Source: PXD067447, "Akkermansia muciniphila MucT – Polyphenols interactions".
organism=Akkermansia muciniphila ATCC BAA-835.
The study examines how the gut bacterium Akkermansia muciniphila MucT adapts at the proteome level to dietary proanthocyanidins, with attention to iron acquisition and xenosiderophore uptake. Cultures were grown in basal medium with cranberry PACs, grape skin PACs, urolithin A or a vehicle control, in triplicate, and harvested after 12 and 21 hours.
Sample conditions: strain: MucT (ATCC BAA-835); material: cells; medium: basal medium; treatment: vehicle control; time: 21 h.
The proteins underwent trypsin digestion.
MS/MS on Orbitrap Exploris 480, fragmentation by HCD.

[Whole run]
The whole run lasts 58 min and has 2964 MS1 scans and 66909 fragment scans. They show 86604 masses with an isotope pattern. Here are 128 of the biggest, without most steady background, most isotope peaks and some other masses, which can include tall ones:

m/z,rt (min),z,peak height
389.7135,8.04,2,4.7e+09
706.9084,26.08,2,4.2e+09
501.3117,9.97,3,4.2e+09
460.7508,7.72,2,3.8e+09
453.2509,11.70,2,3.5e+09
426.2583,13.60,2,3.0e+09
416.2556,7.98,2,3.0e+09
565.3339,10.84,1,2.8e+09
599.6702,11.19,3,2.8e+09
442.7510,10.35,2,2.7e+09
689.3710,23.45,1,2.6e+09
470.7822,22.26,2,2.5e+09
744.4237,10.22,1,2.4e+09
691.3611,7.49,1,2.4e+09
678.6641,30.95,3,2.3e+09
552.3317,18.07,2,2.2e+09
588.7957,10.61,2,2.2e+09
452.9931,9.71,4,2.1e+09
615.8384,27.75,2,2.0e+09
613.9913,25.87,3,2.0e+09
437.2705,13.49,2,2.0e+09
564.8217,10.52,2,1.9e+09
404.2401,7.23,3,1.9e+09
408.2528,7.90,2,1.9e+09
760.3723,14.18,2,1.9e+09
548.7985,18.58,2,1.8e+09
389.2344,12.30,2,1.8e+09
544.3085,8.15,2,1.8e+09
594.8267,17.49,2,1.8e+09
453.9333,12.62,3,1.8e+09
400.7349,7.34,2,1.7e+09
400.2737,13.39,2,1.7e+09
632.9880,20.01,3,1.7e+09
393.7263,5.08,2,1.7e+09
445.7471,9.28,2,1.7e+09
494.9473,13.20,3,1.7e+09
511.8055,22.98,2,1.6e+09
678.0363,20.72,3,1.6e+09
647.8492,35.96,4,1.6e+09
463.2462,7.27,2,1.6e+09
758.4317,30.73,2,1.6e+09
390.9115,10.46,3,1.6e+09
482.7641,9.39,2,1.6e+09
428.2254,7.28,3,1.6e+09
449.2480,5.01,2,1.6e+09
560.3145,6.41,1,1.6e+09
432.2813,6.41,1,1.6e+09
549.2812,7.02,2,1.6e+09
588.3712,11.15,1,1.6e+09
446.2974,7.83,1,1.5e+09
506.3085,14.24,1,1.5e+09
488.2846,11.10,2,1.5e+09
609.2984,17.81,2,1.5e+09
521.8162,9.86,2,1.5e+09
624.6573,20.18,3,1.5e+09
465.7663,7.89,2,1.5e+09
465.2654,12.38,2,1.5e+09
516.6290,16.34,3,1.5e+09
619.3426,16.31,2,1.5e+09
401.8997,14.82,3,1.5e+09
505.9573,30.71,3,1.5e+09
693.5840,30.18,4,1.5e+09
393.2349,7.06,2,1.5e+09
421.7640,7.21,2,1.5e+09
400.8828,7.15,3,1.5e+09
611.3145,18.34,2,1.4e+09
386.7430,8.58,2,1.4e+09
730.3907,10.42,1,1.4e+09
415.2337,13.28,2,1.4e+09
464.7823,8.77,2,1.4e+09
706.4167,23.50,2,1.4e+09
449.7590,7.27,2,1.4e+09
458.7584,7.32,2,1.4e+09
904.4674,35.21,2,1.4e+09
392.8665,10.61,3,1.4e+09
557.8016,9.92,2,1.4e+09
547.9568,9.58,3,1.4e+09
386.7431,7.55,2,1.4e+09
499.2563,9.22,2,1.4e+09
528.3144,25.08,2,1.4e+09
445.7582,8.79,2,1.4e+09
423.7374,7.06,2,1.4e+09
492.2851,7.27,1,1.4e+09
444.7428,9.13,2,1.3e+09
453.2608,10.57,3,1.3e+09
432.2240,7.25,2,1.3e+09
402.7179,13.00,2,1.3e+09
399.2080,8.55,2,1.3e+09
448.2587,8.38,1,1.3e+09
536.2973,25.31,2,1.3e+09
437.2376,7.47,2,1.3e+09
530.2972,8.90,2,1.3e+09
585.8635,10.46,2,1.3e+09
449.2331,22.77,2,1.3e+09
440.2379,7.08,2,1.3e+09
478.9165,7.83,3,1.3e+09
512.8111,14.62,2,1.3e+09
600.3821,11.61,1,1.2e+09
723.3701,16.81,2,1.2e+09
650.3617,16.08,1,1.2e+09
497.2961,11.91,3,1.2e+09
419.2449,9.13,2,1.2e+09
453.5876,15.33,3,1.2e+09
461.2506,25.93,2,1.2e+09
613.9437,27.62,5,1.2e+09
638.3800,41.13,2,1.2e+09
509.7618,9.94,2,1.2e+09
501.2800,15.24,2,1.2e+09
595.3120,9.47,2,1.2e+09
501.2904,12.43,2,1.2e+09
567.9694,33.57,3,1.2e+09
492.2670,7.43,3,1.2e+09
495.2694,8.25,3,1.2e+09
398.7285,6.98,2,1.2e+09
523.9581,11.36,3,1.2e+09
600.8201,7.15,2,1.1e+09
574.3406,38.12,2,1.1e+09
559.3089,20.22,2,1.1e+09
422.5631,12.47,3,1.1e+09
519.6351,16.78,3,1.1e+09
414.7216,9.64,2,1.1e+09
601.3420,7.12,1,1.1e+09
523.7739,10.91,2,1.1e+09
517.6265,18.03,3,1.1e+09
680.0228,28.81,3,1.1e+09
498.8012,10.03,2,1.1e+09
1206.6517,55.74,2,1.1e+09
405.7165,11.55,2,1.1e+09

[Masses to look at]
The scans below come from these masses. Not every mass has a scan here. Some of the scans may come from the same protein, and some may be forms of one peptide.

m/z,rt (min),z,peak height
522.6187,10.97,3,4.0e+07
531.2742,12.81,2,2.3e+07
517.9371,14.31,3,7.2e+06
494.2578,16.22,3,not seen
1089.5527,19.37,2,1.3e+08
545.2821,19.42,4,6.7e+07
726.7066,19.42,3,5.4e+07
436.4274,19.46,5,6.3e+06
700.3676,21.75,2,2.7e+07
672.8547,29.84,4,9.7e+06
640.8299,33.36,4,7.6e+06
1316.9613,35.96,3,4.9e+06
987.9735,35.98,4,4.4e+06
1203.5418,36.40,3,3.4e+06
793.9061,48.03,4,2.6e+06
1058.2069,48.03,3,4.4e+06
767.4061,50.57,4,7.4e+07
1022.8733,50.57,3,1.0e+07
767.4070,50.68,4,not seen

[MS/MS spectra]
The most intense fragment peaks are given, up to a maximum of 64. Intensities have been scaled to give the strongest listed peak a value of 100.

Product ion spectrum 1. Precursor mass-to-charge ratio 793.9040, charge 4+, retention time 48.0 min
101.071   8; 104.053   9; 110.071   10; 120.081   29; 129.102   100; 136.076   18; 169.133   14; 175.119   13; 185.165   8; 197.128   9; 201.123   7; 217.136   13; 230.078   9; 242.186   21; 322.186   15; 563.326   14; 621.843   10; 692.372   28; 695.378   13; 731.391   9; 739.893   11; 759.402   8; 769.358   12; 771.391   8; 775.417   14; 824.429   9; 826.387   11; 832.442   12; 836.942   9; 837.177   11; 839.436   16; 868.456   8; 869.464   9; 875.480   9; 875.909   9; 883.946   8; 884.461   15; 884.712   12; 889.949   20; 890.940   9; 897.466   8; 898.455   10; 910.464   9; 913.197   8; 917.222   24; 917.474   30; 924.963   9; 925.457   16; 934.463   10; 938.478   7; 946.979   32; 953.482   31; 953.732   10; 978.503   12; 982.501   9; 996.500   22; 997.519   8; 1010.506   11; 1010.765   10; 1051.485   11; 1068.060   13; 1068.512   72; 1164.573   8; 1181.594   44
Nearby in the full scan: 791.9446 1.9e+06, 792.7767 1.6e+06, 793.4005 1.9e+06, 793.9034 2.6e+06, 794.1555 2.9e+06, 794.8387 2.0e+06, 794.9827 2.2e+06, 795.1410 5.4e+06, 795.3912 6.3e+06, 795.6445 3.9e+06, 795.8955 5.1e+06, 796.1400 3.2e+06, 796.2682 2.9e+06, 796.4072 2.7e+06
Assigned peaks: 1068.51 = y8, 1181.59 = y9, 946.98 = b17^2, 953.48 = y7, 120.08 = F immonium, 692.37 = y5, 996.50 = b18^2, 242.19 = b2, 889.95 = b16^2, 136.08 = Y immonium, 839.44 = y6, 322.19 = y2, 775.42 = b14^2, 169.13 = int PV-28, 563.33 = y4, 175.12 = y1, 695.38 = b12-18^2, 832.44 = b15^2, 739.89 = b13^2, 1051.49 = y8-17, 104.05 = M immonium, 731.39 = b13-17^2, 230.08 = int ND, 197.13 = int PV, 1164.57 = y9-17, 101.07 = Q immonium
Top hit: LKPVYFVMRDASAANDNVIDNFEQIFR [very strong, 99%]
Source protein: site-specific DNA-methyltransferase (adenine-specific) (Amuc_1521, B2ULF5)

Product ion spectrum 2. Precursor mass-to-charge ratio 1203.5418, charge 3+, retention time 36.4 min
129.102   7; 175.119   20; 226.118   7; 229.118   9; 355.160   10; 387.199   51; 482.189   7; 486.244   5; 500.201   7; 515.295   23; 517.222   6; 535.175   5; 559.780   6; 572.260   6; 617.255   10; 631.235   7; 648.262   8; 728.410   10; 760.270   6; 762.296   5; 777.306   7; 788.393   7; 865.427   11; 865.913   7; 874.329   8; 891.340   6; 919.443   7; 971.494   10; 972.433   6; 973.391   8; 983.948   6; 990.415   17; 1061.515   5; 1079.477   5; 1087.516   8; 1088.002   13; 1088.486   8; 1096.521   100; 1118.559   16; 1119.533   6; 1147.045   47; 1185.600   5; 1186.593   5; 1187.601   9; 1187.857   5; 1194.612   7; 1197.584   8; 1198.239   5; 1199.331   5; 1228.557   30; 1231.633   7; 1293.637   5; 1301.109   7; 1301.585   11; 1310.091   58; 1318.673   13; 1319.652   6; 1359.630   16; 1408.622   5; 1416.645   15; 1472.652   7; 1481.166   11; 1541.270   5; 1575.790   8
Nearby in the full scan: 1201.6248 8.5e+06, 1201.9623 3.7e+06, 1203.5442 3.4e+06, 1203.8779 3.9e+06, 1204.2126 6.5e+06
Assigned peaks: 1096.52 = y18^2, 1310.09 = y21^2, 387.20 = y3, 1147.05 = y19^2, 1228.56 = y20^2, 515.30 = y4, 175.12 = y1, 990.42 = b9, 1118.56 = y9, 1359.63 = y22^2, 1416.65 = y23^2, 1318.67 = y11, 1088.00 = y18-17^2, 1301.59 = y21-17^2, 1481.17 = y24^2, 971.49 = y8, 728.41 = y6, 617.26 = int PQEFD, 355.16 = int PQE, 229.12 = b2, 648.26 = b6, 973.39 = b9-17, 1087.52 = y18-18^2, 1575.79 = y13, 874.33 = b8-17, 500.20 = b5-17, 919.44 = y15^2, 1472.65 = y24-17^2, 777.31 = b7, 226.12 = int PQ, 1301.11 = y21-18^2, 631.24 = b6-17, 1231.63 = y10, 788.39 = y13^2, 891.34 = b8, 517.22 = b5, 983.95 = y16^2, 559.78 = y9^2, 760.27 = b7-17, 486.24 = y8^2
Top hit: LDSSNMENVYYTPQEFDEQSLFNENVKPDR [very strong, 99%]
Source protein: site-specific DNA-methyltransferase (adenine-specific) (Amuc_1521, B2ULF5)

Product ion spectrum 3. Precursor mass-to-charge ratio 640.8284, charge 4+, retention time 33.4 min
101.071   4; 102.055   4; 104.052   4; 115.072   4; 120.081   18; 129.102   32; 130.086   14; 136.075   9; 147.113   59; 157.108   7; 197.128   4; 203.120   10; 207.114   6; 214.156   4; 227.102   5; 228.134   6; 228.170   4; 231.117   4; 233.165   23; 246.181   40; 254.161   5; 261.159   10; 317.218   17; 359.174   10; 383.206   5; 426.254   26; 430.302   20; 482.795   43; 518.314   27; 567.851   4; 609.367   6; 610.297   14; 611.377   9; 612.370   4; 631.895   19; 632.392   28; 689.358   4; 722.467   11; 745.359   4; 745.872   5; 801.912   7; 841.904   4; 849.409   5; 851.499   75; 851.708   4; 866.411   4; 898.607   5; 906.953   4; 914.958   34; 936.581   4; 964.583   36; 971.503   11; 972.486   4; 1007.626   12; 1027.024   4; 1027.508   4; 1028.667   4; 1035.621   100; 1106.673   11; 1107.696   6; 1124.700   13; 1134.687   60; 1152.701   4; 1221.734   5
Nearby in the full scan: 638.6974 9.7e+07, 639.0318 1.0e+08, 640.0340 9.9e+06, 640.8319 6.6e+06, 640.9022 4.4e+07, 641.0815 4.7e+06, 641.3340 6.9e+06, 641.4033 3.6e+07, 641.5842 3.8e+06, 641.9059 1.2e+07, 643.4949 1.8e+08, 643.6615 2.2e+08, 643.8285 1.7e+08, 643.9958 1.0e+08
Assigned peaks: 147.11 = y1, 914.96 = y16^2, 129.10 = y1-18, 233.17 = a2, 120.08 = F immonium, 130.09 = y1-17, 610.30 = y16^3, 971.50 = y17^2, 359.17 = int MVQ, 261.16 = b2, 136.08 = Y immonium, 801.91 = y14^2, 101.07 = Q immonium, 745.36 = y13^2, 104.05 = M immonium, 102.06 = E immonium, 866.41 = y15^2, 1027.02 = y18-17^2
Top hit: FIMVQLPELTDEKSEAYKAGYK [strong, 90%]
Source protein: site-specific DNA-methyltransferase (adenine-specific) (Amuc_1521, B2ULF5)
Probable second peptide in the scan: RPELLLELAVK (2+, m/z 640.90): 246.18 = y2, 254.16 = b2, 317.22 = y3, 383.21 = b3, 430.30 = y4, 609.37 = b5, 851.50 = b7, 964.58 = b8, 1035.62 = b9, 1134.69 = b10

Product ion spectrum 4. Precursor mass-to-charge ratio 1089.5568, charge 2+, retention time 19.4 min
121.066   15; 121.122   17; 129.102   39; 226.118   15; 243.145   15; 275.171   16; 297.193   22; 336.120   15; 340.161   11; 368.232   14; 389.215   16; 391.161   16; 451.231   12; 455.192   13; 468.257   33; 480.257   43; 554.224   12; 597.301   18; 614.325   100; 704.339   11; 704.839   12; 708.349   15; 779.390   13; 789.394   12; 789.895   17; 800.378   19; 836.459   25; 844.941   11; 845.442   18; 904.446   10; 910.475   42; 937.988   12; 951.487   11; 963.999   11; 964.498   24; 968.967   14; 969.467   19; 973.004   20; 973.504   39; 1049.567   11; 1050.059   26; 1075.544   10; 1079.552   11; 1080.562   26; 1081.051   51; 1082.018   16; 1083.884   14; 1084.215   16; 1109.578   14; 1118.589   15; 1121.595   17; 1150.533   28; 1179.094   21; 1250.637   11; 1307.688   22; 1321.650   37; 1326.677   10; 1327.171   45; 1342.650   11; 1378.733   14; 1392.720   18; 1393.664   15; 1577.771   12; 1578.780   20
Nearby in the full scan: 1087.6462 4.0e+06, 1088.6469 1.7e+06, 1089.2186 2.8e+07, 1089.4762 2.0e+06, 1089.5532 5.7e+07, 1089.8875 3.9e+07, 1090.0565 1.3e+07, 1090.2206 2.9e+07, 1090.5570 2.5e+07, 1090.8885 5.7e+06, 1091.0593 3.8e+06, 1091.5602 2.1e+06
Assigned peaks: 1081.05 = parent-17^2, 480.26 = y4, 836.46 = y7, 969.47 = y17^2 M+1, 800.38 = b7, 1121.60 = y10, 968.97 = y17^2, 1378.73 = y12, 1250.64 = y11, 951.49 = y8, 1342.65 = b12, 904.45 = y16^2
Top hit: IKEENADKEGIDKLDTGFR [very strong, 98%]
Source protein: site-specific DNA-methyltransferase (adenine-specific) (Amuc_1521, B2ULF5)
Probable second peptide in the scan: YDGFAVSYKHPAAVAPAKAPDQAPAQPQNKQ (3+, m/z 1089.22): 275.17 = y2, 336.12 = b3, 389.22 = y3, 554.22 = b5, 614.33 = y5, 910.48 = y8, 1321.65 = y12, 1577.77 = b15

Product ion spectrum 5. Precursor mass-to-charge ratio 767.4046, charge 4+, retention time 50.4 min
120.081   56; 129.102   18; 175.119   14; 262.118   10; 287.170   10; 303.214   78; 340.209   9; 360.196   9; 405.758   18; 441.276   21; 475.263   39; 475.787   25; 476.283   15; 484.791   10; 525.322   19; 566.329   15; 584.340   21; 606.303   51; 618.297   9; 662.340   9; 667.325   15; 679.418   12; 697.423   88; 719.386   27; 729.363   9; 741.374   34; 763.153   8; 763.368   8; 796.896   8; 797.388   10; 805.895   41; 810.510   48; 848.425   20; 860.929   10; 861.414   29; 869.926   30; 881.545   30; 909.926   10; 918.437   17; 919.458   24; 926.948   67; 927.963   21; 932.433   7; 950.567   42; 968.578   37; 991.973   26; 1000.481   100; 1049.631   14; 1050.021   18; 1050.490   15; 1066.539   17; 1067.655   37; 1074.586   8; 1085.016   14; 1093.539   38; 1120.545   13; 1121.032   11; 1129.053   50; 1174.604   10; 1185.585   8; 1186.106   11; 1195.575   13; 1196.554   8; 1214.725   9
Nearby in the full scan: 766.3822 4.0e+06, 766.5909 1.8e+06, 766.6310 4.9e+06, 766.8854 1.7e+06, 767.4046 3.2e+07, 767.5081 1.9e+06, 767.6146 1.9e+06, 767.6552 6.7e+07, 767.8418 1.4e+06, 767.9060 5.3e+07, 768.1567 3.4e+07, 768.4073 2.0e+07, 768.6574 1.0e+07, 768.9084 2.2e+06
Assigned peaks: 1000.48 = y17^2, 697.42 = b7, 303.21 = y2, 926.95 = y16^2, 120.08 = F immonium, 606.30 = y5, 1129.05 = y20^2, 810.51 = b8, 950.57 = b10-18, 805.90 = y14^2, 475.26 = y4, 1093.54 = y19^2, 1067.66 = b11, 968.58 = b10, 741.37 = y13^2, 881.55 = b9, 869.93 = y15^2, 861.41 = y15-17^2, 719.39 = y6, 991.97 = y17-17^2, 475.79 = b10-18^2, 919.46 = y8, 584.34 = b6, 441.28 = b9^2, 848.43 = y7, 525.32 = b11-18^2, 1050.02 = y18^2, 405.76 = b8^2, 1066.54 = y9, 918.44 = y16-17^2, 566.33 = b6-18, 667.33 = y17^3, 476.28 = b10-17^2, 1049.63 = b11-18, 1085.02 = y19-17^2, 175.12 = y1, 1120.55 = y20-17^2, 1195.58 = y10, 679.42 = b7-18, 797.39 = y14-17^2, 484.79 = b10^2, 287.17 = b3, 262.12 = int FN, 860.93 = y15-18^2, 1174.60 = b22^2, 729.36 = y19^3, 360.20 = y6^2, 1214.73 = b12, 618.30 = y16^3, 662.34 = y11^2, 340.21 = b7-18^2, 763.15 = parent-17^4, 1185.59 = y21^2, 796.90 = y14-18^2
Top hit: KGTPLSLIASVFNQEGTKEFAELMGDKR [very strong, 99%]
Source protein: site-specific DNA-methyltransferase (adenine-specific) (Amuc_1521, B2ULF5)

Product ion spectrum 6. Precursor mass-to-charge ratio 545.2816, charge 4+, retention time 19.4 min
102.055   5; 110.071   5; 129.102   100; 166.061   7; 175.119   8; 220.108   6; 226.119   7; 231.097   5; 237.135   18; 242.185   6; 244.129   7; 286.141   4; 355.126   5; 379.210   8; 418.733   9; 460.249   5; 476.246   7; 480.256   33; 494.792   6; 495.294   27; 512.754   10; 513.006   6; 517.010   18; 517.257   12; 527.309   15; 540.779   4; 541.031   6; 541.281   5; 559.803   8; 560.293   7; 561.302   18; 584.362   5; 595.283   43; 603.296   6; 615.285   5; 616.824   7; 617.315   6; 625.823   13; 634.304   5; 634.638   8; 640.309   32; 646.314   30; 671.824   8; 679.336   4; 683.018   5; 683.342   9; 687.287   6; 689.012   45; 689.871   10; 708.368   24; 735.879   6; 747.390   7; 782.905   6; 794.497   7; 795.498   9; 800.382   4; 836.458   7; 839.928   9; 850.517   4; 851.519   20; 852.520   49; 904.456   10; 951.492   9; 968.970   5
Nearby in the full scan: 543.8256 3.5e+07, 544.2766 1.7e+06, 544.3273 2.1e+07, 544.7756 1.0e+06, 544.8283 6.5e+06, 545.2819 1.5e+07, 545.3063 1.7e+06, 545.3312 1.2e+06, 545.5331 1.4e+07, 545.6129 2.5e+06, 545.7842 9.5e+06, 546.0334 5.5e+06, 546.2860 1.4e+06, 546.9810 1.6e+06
The same neutral mass as scan 4, in a different charge state and at about the same time. Shared peaks include that scan's b7, y4, y7, y8, y16^2 and y17^2.
Assigned peaks: 689.01 = y18^3, 595.28 = y5, 480.26 = y4, 646.31 = y17^3, 708.37 = y6, 517.01 = y18^4, 561.30 = y10^2, 625.82 = y11^2, 517.26 = y18^4 M+1, 689.87 = y12^2, 904.46 = y16^2, 951.49 = y8, 839.93 = y15^2, 418.73 = y7^2, 671.82 = b12^2, 175.12 = y1, 379.21 = y3, 560.29 = y15^3, 616.82 = y11-18^2, 476.25 = y8^2, 747.39 = y13^2, 836.46 = y7, 244.13 = int DK, 735.88 = b13^2, 617.32 = y11-17^2, 541.03 = parent-17^4, 782.91 = y14^2, 603.30 = y16^3, 242.19 = b2, 968.97 = y17^2, 102.06 = E immonium, 460.25 = y12^3, 541.28 = parent-17^4 M+1, 540.78 = parent-18^4, 800.38 = b7, 286.14 = int GID
Top hit: IKEENADKEGIDKLDTGFR [very strong, 99%]
Source protein: site-specific DNA-methyltransferase (adenine-specific) (Amuc_1521, B2ULF5)

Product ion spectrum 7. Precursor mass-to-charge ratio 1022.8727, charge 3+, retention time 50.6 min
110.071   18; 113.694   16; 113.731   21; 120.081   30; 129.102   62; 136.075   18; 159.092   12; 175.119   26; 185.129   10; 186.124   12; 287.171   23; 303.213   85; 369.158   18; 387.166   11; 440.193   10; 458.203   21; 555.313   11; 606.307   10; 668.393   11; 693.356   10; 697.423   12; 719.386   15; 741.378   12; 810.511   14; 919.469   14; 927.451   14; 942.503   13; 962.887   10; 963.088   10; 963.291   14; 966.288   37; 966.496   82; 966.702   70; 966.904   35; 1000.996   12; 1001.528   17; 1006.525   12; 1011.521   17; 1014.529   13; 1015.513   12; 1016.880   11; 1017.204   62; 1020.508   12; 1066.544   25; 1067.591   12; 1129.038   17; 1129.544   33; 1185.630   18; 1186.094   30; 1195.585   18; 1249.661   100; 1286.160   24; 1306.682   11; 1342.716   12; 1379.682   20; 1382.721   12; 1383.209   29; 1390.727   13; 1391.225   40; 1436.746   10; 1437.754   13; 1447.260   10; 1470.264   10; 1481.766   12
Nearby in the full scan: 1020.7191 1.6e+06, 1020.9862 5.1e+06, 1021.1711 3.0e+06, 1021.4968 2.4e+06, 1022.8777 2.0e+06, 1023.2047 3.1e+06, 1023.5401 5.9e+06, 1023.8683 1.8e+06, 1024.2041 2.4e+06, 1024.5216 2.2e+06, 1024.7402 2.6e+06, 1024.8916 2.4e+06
Same neutral mass as scan 5, in a different charge state and at about the same time. The peaks in common include that scan's y2, y5, y6, y8, y9, y10, y13^2 and y20^2.
Assigned peaks: 303.21 = y2, 1017.20 = parent-17^3, 1391.23 = y25^2 M+1, 1129.54 = y20^2 M+1, 120.08 = F immonium, 175.12 = y1, 1066.54 = y9, 287.17 = b3, 1195.59 = y10, 1129.04 = y20^2, 719.39 = y6, 810.51 = b8, 919.47 = y8, 1437.75 = b27-18^2, 1390.73 = y25^2, 1382.72 = b26^2, 697.42 = b7, 186.12 = b2, 741.38 = y13^2, 1481.77 = y13, 1016.88 = parent-18^3, 606.31 = y5
Top hit: KGTPLSLIASVFNQEGTKEFAELMGDKR [strong, 90%]
Source protein: site-specific DNA-methyltransferase (adenine-specific) (Amuc_1521, B2ULF5)

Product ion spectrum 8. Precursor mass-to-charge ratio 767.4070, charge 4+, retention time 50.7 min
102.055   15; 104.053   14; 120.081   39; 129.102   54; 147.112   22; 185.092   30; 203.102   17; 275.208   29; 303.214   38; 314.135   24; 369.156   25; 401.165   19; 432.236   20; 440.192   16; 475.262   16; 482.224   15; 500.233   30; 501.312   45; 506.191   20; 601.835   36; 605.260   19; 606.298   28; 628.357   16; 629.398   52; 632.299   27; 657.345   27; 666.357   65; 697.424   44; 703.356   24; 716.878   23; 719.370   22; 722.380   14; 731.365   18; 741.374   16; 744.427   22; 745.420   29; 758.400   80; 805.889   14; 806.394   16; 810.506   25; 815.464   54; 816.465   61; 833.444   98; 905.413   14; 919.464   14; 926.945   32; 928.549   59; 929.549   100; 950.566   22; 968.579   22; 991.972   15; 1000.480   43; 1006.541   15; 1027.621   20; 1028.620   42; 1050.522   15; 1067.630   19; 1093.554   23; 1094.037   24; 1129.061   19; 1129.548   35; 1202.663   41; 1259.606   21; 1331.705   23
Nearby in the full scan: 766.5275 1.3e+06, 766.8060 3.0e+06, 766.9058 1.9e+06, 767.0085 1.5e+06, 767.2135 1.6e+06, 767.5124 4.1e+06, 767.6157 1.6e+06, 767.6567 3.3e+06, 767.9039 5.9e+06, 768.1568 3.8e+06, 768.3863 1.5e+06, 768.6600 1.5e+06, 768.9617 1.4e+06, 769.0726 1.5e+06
Same neutral mass as scan 7, at another charge and at about the same time. The peaks in common include scan 7's b7, b8, y2, y5, y8 and y13^2.
Assigned peaks: 697.42 = b7, 1000.48 = y17^2, 120.08 = F immonium, 303.21 = y2, 926.95 = y16^2, 606.30 = y5, 810.51 = b8, 968.58 = b10, 950.57 = b10-18, 475.26 = y4, 806.39 = y14^2 M+1, 741.37 = y13^2, 991.97 = y17-17^2, 102.06 = E immonium, 919.46 = y8, 805.89 = y14^2, 104.05 = M immonium
Top hit: KGTPLSLIASVFNQEGTKEFAELMGDKR [strong, 90%]
Source protein: site-specific DNA-methyltransferase (adenine-specific) (Amuc_1521, B2ULF5)

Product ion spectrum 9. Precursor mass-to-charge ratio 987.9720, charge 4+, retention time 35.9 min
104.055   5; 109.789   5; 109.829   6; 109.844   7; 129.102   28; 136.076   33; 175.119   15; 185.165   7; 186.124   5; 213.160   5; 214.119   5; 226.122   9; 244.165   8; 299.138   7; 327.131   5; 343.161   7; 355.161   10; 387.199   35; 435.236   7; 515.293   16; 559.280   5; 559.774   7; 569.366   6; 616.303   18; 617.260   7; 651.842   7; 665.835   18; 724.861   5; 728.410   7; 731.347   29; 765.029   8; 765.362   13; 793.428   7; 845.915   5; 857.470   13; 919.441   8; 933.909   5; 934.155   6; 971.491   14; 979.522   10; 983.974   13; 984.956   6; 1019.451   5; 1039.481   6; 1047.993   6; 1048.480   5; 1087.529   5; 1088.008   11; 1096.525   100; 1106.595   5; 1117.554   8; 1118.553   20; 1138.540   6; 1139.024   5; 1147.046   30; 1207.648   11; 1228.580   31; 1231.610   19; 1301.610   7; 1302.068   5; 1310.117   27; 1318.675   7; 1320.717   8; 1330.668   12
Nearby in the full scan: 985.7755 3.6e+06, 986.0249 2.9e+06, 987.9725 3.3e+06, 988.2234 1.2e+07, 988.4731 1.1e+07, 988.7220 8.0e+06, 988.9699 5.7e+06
Compared with scan 2, this peptide measures about 340.26 Da heavier. The peaks in common include that scan's y9, y9^2, y11, y15^2, y18^2, y19^2, y20^2 and y21^2. Shifted by that mass: scan 2's b2 to 569.37 (b5 here), b5 to 857.47 (b8 here), b7 to 1117.55 (b10 here), b8 to 1231.61 (b11 here), b9 to 1330.67 (b12 here).
Assigned peaks: 1096.53 = y18^2, 387.20 = y3, 136.08 = Y immonium, 1228.58 = y20^2, 1147.05 = y19^2, 731.35 = y18^3, 1310.12 = y21^2, 1118.55 = y9, 1231.61 = b11, 616.30 = b11^2, 665.84 = b12^2, 515.29 = y4, 175.12 = y1, 971.49 = y8, 765.36 = y19^3 M+1, 857.47 = b8, 983.97 = y16^2, 1330.67 = b12, 1088.01 = y18-17^2, 355.16 = int PQE, 1117.55 = b10, 919.44 = y15^2, 765.03 = y19^3, 1318.68 = y11, 728.41 = y6, 559.77 = y9^2, 185.17 = a2, 617.26 = int PQEFD, 1301.61 = y21-17^2, 343.16 = int ENV, 1138.54 = y19-17^2, 1047.99 = y17^2, 1039.48 = y17-17^2, 569.37 = b5, 213.16 = b2, 104.06 = M immonium, 845.92 = y14^2, 214.12 = int NV, 559.28 = b10^2, 1087.53 = y18-18^2, 186.12 = int NV-28
Top hit: VLKLDSSNMENVYYTPQEFDEQSLFNENVKPDR [very strong, 99%]
Source protein: site-specific DNA-methyltransferase (adenine-specific) (Amuc_1521, B2ULF5)

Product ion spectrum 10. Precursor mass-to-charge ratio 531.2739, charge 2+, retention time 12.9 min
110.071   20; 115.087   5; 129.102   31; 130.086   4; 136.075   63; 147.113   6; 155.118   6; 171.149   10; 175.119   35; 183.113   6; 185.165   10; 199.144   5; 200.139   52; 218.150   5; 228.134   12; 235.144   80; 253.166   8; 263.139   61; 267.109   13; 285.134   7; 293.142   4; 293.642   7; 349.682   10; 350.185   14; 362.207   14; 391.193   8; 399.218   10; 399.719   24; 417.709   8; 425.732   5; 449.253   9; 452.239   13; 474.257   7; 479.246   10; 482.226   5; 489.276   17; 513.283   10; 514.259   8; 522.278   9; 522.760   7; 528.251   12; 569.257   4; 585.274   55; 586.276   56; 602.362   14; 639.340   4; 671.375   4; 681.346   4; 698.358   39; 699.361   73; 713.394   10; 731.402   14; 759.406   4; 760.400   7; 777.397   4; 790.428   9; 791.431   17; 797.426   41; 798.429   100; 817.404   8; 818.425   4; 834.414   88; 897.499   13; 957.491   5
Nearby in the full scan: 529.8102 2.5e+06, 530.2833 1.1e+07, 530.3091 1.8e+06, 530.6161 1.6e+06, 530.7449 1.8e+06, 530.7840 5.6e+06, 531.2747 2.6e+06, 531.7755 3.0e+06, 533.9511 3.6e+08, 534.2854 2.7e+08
Assigned peaks: 834.41 = y7, 200.14 = a2, 175.12 = y1, 489.28 = y4, 731.40 = y6, 602.36 = y5, 228.13 = b2, 713.39 = y6-18, 417.71 = y7^2, 522.76 = parent-17^2, 474.26 = y8^2
Top hit: NICEIGKER [very strong, 99%]
Source protein: site-specific DNA-methyltransferase (adenine-specific) (Amuc_1521, B2ULF5)

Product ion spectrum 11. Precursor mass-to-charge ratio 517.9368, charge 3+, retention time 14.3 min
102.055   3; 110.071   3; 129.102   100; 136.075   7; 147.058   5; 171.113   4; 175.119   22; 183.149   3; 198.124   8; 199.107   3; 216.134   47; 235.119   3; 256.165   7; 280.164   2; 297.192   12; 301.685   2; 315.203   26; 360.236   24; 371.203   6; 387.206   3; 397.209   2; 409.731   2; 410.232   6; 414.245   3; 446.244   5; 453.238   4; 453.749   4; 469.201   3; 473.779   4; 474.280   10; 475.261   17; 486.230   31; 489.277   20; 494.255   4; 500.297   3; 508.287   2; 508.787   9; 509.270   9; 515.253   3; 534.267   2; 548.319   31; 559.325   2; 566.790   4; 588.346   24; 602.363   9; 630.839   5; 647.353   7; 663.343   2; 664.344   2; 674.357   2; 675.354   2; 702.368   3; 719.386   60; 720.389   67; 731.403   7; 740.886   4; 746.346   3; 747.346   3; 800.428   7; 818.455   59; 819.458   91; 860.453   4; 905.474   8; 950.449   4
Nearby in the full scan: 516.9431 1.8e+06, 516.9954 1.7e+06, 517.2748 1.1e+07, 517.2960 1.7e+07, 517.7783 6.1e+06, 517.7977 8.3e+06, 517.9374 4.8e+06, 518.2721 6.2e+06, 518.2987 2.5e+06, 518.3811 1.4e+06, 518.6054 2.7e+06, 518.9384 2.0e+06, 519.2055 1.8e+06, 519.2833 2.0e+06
Assigned peaks: 175.12 = y1, 489.28 = y4, 602.36 = y5, 136.08 = Y immonium, 647.35 = b6, 731.40 = y6, 630.84 = y10^2, 566.79 = y9^2, 740.89 = y12^2, 950.45 = b8, 494.26 = y12^3, 102.06 = E immonium, 414.25 = y3-18, 534.27 = b5, 301.69 = y5^2
Top hit: AGYKNIC[Propionamide]EIGKER [weak, 40%]
Source protein: site-specific DNA-methyltransferase (adenine-specific) (Amuc_1521, B2ULF5), if the peptide is right

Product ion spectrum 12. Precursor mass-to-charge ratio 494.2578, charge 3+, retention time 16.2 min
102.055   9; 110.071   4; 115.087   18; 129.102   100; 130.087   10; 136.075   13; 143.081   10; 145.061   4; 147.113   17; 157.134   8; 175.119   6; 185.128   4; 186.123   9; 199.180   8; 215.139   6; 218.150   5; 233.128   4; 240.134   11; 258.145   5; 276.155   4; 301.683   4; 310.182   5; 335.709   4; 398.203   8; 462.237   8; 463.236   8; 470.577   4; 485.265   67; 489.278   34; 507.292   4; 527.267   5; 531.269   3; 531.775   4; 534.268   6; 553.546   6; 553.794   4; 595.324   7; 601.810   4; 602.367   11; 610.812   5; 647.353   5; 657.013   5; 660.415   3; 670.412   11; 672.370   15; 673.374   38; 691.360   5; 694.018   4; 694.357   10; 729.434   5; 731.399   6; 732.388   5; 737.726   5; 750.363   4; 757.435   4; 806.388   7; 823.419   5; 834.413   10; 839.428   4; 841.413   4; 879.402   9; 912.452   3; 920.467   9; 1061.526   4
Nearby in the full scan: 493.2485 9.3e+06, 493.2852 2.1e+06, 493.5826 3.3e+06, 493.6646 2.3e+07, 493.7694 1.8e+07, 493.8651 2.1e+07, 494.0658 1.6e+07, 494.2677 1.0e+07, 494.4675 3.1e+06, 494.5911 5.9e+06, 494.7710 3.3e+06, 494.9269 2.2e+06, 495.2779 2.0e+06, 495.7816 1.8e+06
Against scan 10, this peptide measures about 419.22 Da heavier. Recurring here: that scan's y1, y4, y5, y6 and y7. Moved by the same mass: that scan's b2 to 647.35 (b6 here).
Assigned peaks: 489.28 = y4, 136.08 = Y immonium, 602.37 = y5, 834.41 = y7, 102.06 = E immonium, 879.40 = b8, 595.32 = y10^2, 534.27 = b5, 731.40 = y6, 175.12 = y1, 647.35 = b6, 301.68 = y5^2, 470.58 = y12^3, 750.36 = b7, 1061.53 = y9, 531.78 = y9^2 M+1, 531.27 = y9^2
Top hit: AGYKNICEIGKER [very strong, 99%]
Source protein: site-specific DNA-methyltransferase (adenine-specific) (Amuc_1521, B2ULF5)

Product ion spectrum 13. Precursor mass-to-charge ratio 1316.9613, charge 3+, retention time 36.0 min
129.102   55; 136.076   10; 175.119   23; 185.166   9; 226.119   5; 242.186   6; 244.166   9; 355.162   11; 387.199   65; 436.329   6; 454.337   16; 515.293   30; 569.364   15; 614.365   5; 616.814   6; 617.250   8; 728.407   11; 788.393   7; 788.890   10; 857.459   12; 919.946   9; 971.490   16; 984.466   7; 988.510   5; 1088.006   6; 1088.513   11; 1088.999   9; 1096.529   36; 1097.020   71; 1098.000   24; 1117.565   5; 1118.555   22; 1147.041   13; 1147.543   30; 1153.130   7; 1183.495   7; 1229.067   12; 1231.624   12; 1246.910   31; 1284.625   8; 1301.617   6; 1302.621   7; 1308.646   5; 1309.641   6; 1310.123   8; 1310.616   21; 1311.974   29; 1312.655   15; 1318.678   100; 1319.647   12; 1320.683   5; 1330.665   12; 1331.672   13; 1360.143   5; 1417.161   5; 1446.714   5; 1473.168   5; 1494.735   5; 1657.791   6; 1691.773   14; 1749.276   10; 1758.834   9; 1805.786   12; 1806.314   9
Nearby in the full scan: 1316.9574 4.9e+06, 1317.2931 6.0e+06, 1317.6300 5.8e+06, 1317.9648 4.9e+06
The same neutral mass as scan 9, in a different charge state and at about the same time. The peaks in common include that scan's y4, y6, y8, y9, y11, y18^2, y19^2 and y21^2.
Assigned peaks: 1318.68 = y11, 387.20 = y3, 1096.53 = y18^2, 515.29 = y4, 1147.54 = y19^2 M+1, 175.12 = y1, 1118.56 = y9, 1310.62 = y21^2 M+1, 971.49 = y8, 454.34 = b4, 569.36 = b5, 1312.66 = b12-18, 1331.67 = b12 M+1, 1147.04 = y19^2, 1330.67 = b12, 857.46 = b8, 1231.62 = y10, 728.41 = y6, 1088.51 = y18-17^2 M+1, 355.16 = int PQE, 136.08 = Y immonium, 788.89 = y13^2 M+1, 185.17 = a2, 1310.12 = y21^2, 788.39 = y13^2, 1088.01 = y18-17^2, 436.33 = b4-18, 242.19 = int LK, 988.51 = b9, 1446.71 = y12, 226.12 = int PQ, 1117.57 = b10, 614.37 = y5
Top hit: VLKLDSSNMENVYYTPQEFDEQSLFNENVKPDR [very strong, 99%]
Source protein: site-specific DNA-methyltransferase (adenine-specific) (Amuc_1521, B2ULF5)

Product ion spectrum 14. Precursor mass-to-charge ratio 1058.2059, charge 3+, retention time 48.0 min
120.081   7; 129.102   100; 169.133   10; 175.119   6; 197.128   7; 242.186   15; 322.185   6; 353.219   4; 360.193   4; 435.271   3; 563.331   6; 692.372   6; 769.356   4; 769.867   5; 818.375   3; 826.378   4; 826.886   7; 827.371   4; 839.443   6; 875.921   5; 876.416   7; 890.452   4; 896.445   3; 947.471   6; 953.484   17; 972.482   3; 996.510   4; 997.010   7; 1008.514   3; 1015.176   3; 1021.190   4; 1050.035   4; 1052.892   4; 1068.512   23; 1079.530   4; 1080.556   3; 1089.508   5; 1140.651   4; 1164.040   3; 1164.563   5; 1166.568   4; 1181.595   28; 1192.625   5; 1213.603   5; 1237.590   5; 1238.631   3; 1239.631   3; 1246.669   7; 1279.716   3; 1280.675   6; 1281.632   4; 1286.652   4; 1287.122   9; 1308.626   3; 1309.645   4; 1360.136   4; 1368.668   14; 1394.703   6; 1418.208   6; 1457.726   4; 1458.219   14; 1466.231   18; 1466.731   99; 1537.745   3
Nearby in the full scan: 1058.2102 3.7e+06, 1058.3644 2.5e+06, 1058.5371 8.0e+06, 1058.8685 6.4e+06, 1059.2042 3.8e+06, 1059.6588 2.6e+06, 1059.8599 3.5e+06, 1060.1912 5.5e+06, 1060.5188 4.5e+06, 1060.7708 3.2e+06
The same neutral mass as scan 1, in a different charge state and at about the same time. Shared peaks include scan 1's y1, y2, y4, y5, y6, y7, y8 and y9.
Assigned peaks: 1181.60 = y9, 1068.51 = y8, 953.48 = y7, 242.19 = b2, 120.08 = F immonium, 997.01 = b18^2 M+1, 175.12 = y1, 1394.70 = y11, 692.37 = y5, 1280.68 = y10, 563.33 = y4, 322.19 = y2, 839.44 = y6, 1089.51 = y19-17^2, 1164.56 = y9-17, 360.19 = int PVY, 996.51 = b18^2, 435.27 = y3
Top hit: LKPVYFVMRDASAANDNVIDNFEQIFR [strong, 90%]
Source protein: site-specific DNA-methyltransferase (adenine-specific) (Amuc_1521, B2ULF5)

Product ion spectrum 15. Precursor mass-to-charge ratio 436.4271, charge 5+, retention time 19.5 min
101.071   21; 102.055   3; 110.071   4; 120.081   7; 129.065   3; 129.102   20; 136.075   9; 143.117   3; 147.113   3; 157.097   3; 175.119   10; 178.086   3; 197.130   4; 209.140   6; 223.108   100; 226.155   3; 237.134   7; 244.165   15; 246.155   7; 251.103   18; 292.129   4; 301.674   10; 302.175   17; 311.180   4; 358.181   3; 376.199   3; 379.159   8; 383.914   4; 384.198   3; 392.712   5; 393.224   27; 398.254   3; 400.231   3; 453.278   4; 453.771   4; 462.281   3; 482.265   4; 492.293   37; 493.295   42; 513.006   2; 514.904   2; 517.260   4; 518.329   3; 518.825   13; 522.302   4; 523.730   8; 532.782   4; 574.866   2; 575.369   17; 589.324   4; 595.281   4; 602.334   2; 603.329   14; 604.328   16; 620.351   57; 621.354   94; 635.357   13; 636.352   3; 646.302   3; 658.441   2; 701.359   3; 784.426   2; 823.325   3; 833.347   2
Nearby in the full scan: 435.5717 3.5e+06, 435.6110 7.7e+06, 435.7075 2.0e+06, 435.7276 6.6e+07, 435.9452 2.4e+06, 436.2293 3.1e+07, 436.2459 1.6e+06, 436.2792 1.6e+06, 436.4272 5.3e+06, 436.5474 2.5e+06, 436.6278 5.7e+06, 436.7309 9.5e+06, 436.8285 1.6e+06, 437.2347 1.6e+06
Same neutral mass as scan 6, in a different charge state and at about the same time. The peaks in common include that scan's y1, y5 and y17^3.
Assigned peaks: 175.12 = y1, 120.08 = F immonium, 482.27 = b4-18, 595.28 = y5, 532.78 = y9^2, 646.30 = y17^3, 102.06 = E immonium
Top hit: IKEENADKEGIDKLDTGFR [weak, 60%]
Source protein: site-specific DNA-methyltransferase (adenine-specific) (Amuc_1521, B2ULF5), if the peptide is right
Probable second peptide in the scan: SYQVFAR (2+, m/z 435.73): 246.16 = y2, 251.10 = b2, 379.16 = b3, 393.22 = y3, 492.29 = y4, 620.35 = y5

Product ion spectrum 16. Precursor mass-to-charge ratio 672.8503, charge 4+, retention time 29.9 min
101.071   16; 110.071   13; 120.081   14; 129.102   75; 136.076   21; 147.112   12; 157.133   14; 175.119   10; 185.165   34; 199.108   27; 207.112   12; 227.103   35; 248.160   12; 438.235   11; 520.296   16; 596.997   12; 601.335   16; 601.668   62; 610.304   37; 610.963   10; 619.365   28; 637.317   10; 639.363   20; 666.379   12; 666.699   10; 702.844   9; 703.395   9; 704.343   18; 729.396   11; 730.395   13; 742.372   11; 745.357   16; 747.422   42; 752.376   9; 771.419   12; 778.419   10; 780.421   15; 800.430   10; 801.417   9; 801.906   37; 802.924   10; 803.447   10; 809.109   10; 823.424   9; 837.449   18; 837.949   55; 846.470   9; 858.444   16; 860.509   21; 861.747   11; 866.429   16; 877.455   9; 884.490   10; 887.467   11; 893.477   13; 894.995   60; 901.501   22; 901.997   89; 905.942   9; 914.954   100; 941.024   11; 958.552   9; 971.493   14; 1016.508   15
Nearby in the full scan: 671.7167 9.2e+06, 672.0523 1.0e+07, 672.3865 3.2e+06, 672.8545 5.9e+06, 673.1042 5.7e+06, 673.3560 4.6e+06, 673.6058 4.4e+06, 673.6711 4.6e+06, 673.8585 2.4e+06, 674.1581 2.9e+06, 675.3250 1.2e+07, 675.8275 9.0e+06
Against scan 3, this peptide measures about 128.09 Da heavier. Recurring here: scan 3's y1, y13^2, y14^2, y15^2, y16^2, y16^3 and y17^2.
Assigned peaks: 914.95 = y16^2, 129.10 = y1-18, 747.42 = b6, 801.91 = y14^2, 610.30 = y16^3, 619.37 = b5, 860.51 = b7, 136.08 = Y immonium, 101.07 = Q immonium, 520.30 = b4, 866.43 = y15^2, 745.36 = y13^2, 1016.51 = y9, 971.49 = y17^2, 120.08 = F immonium, 730.40 = b6-17, 147.11 = y1, 729.40 = y6, 438.24 = y4, 800.43 = y7, 905.94 = y16-18^2
Top hit: KFIMVQLPELTDEKSEAYKAGYK [strong, 90%]
Source protein: site-specific DNA-methyltransferase (adenine-specific) (Amuc_1521, B2ULF5)

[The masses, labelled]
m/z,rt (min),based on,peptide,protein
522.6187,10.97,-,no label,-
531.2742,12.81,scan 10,NICEIGKER,site-specific DNA-methyltransferase (adenine-specific) (B2ULF5)
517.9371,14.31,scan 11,AGYKNIC[Propionamide]EIGKER (only a guess),"site-specific DNA-methyltransferase (adenine-specific) (B2ULF5), if the peptide is right"
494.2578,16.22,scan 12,AGYKNICEIGKER,site-specific DNA-methyltransferase (adenine-specific) (B2ULF5)
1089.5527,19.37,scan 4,IKEENADKEGIDKLDTGFR,site-specific DNA-methyltransferase (adenine-specific) (B2ULF5)
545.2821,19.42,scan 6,IKEENADKEGIDKLDTGFR,site-specific DNA-methyltransferase (adenine-specific) (B2ULF5)
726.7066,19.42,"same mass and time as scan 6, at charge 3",IKEENADKEGIDKLDTGFR,site-specific DNA-methyltransferase (adenine-specific) (B2ULF5)
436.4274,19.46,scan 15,IKEENADKEGIDKLDTGFR (uncertain),"site-specific DNA-methyltransferase (adenine-specific) (B2ULF5), if the peptide is right"
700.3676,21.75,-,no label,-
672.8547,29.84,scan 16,KFIMVQLPELTDEKSEAYKAGYK,site-specific DNA-methyltransferase (adenine-specific) (B2ULF5)
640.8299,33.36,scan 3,FIMVQLPELTDEKSEAYKAGYK,site-specific DNA-methyltransferase (adenine-specific) (B2ULF5)
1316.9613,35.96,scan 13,VLKLDSSNMENVYYTPQEFDEQSLFNENVKPDR,site-specific DNA-methyltransferase (adenine-specific) (B2ULF5)
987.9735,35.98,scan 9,VLKLDSSNMENVYYTPQEFDEQSLFNENVKPDR,site-specific DNA-methyltransferase (adenine-specific) (B2ULF5)
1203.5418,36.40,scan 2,LDSSNMENVYYTPQEFDEQSLFNENVKPDR,site-specific DNA-methyltransferase (adenine-specific) (B2ULF5)
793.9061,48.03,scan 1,LKPVYFVMRDASAANDNVIDNFEQIFR,site-specific DNA-methyltransferase (adenine-specific) (B2ULF5)
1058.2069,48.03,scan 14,LKPVYFVMRDASAANDNVIDNFEQIFR,site-specific DNA-methyltransferase (adenine-specific) (B2ULF5)
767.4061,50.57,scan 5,KGTPLSLIASVFNQEGTKEFAELMGDKR,site-specific DNA-methyltransferase (adenine-specific) (B2ULF5)
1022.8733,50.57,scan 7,KGTPLSLIASVFNQEGTKEFAELMGDKR,site-specific DNA-methyltransferase (adenine-specific) (B2ULF5)
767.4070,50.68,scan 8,KGTPLSLIASVFNQEGTKEFAELMGDKR,site-specific DNA-methyltransferase (adenine-specific) (B2ULF5)

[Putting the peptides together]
- Scans 1, 2, 3, 4, 5, 6, 7, 8, 9, 10, 12, 13, 14 and 16: 9 peptides of site-specific DNA-methyltransferase (adenine-specific) (Amuc_1521, B2ULF5). These scans cover residues 366-393, 447-478, 486-537 and 595-621 of its 632 residues. Scans 11 and 15 may belong here too.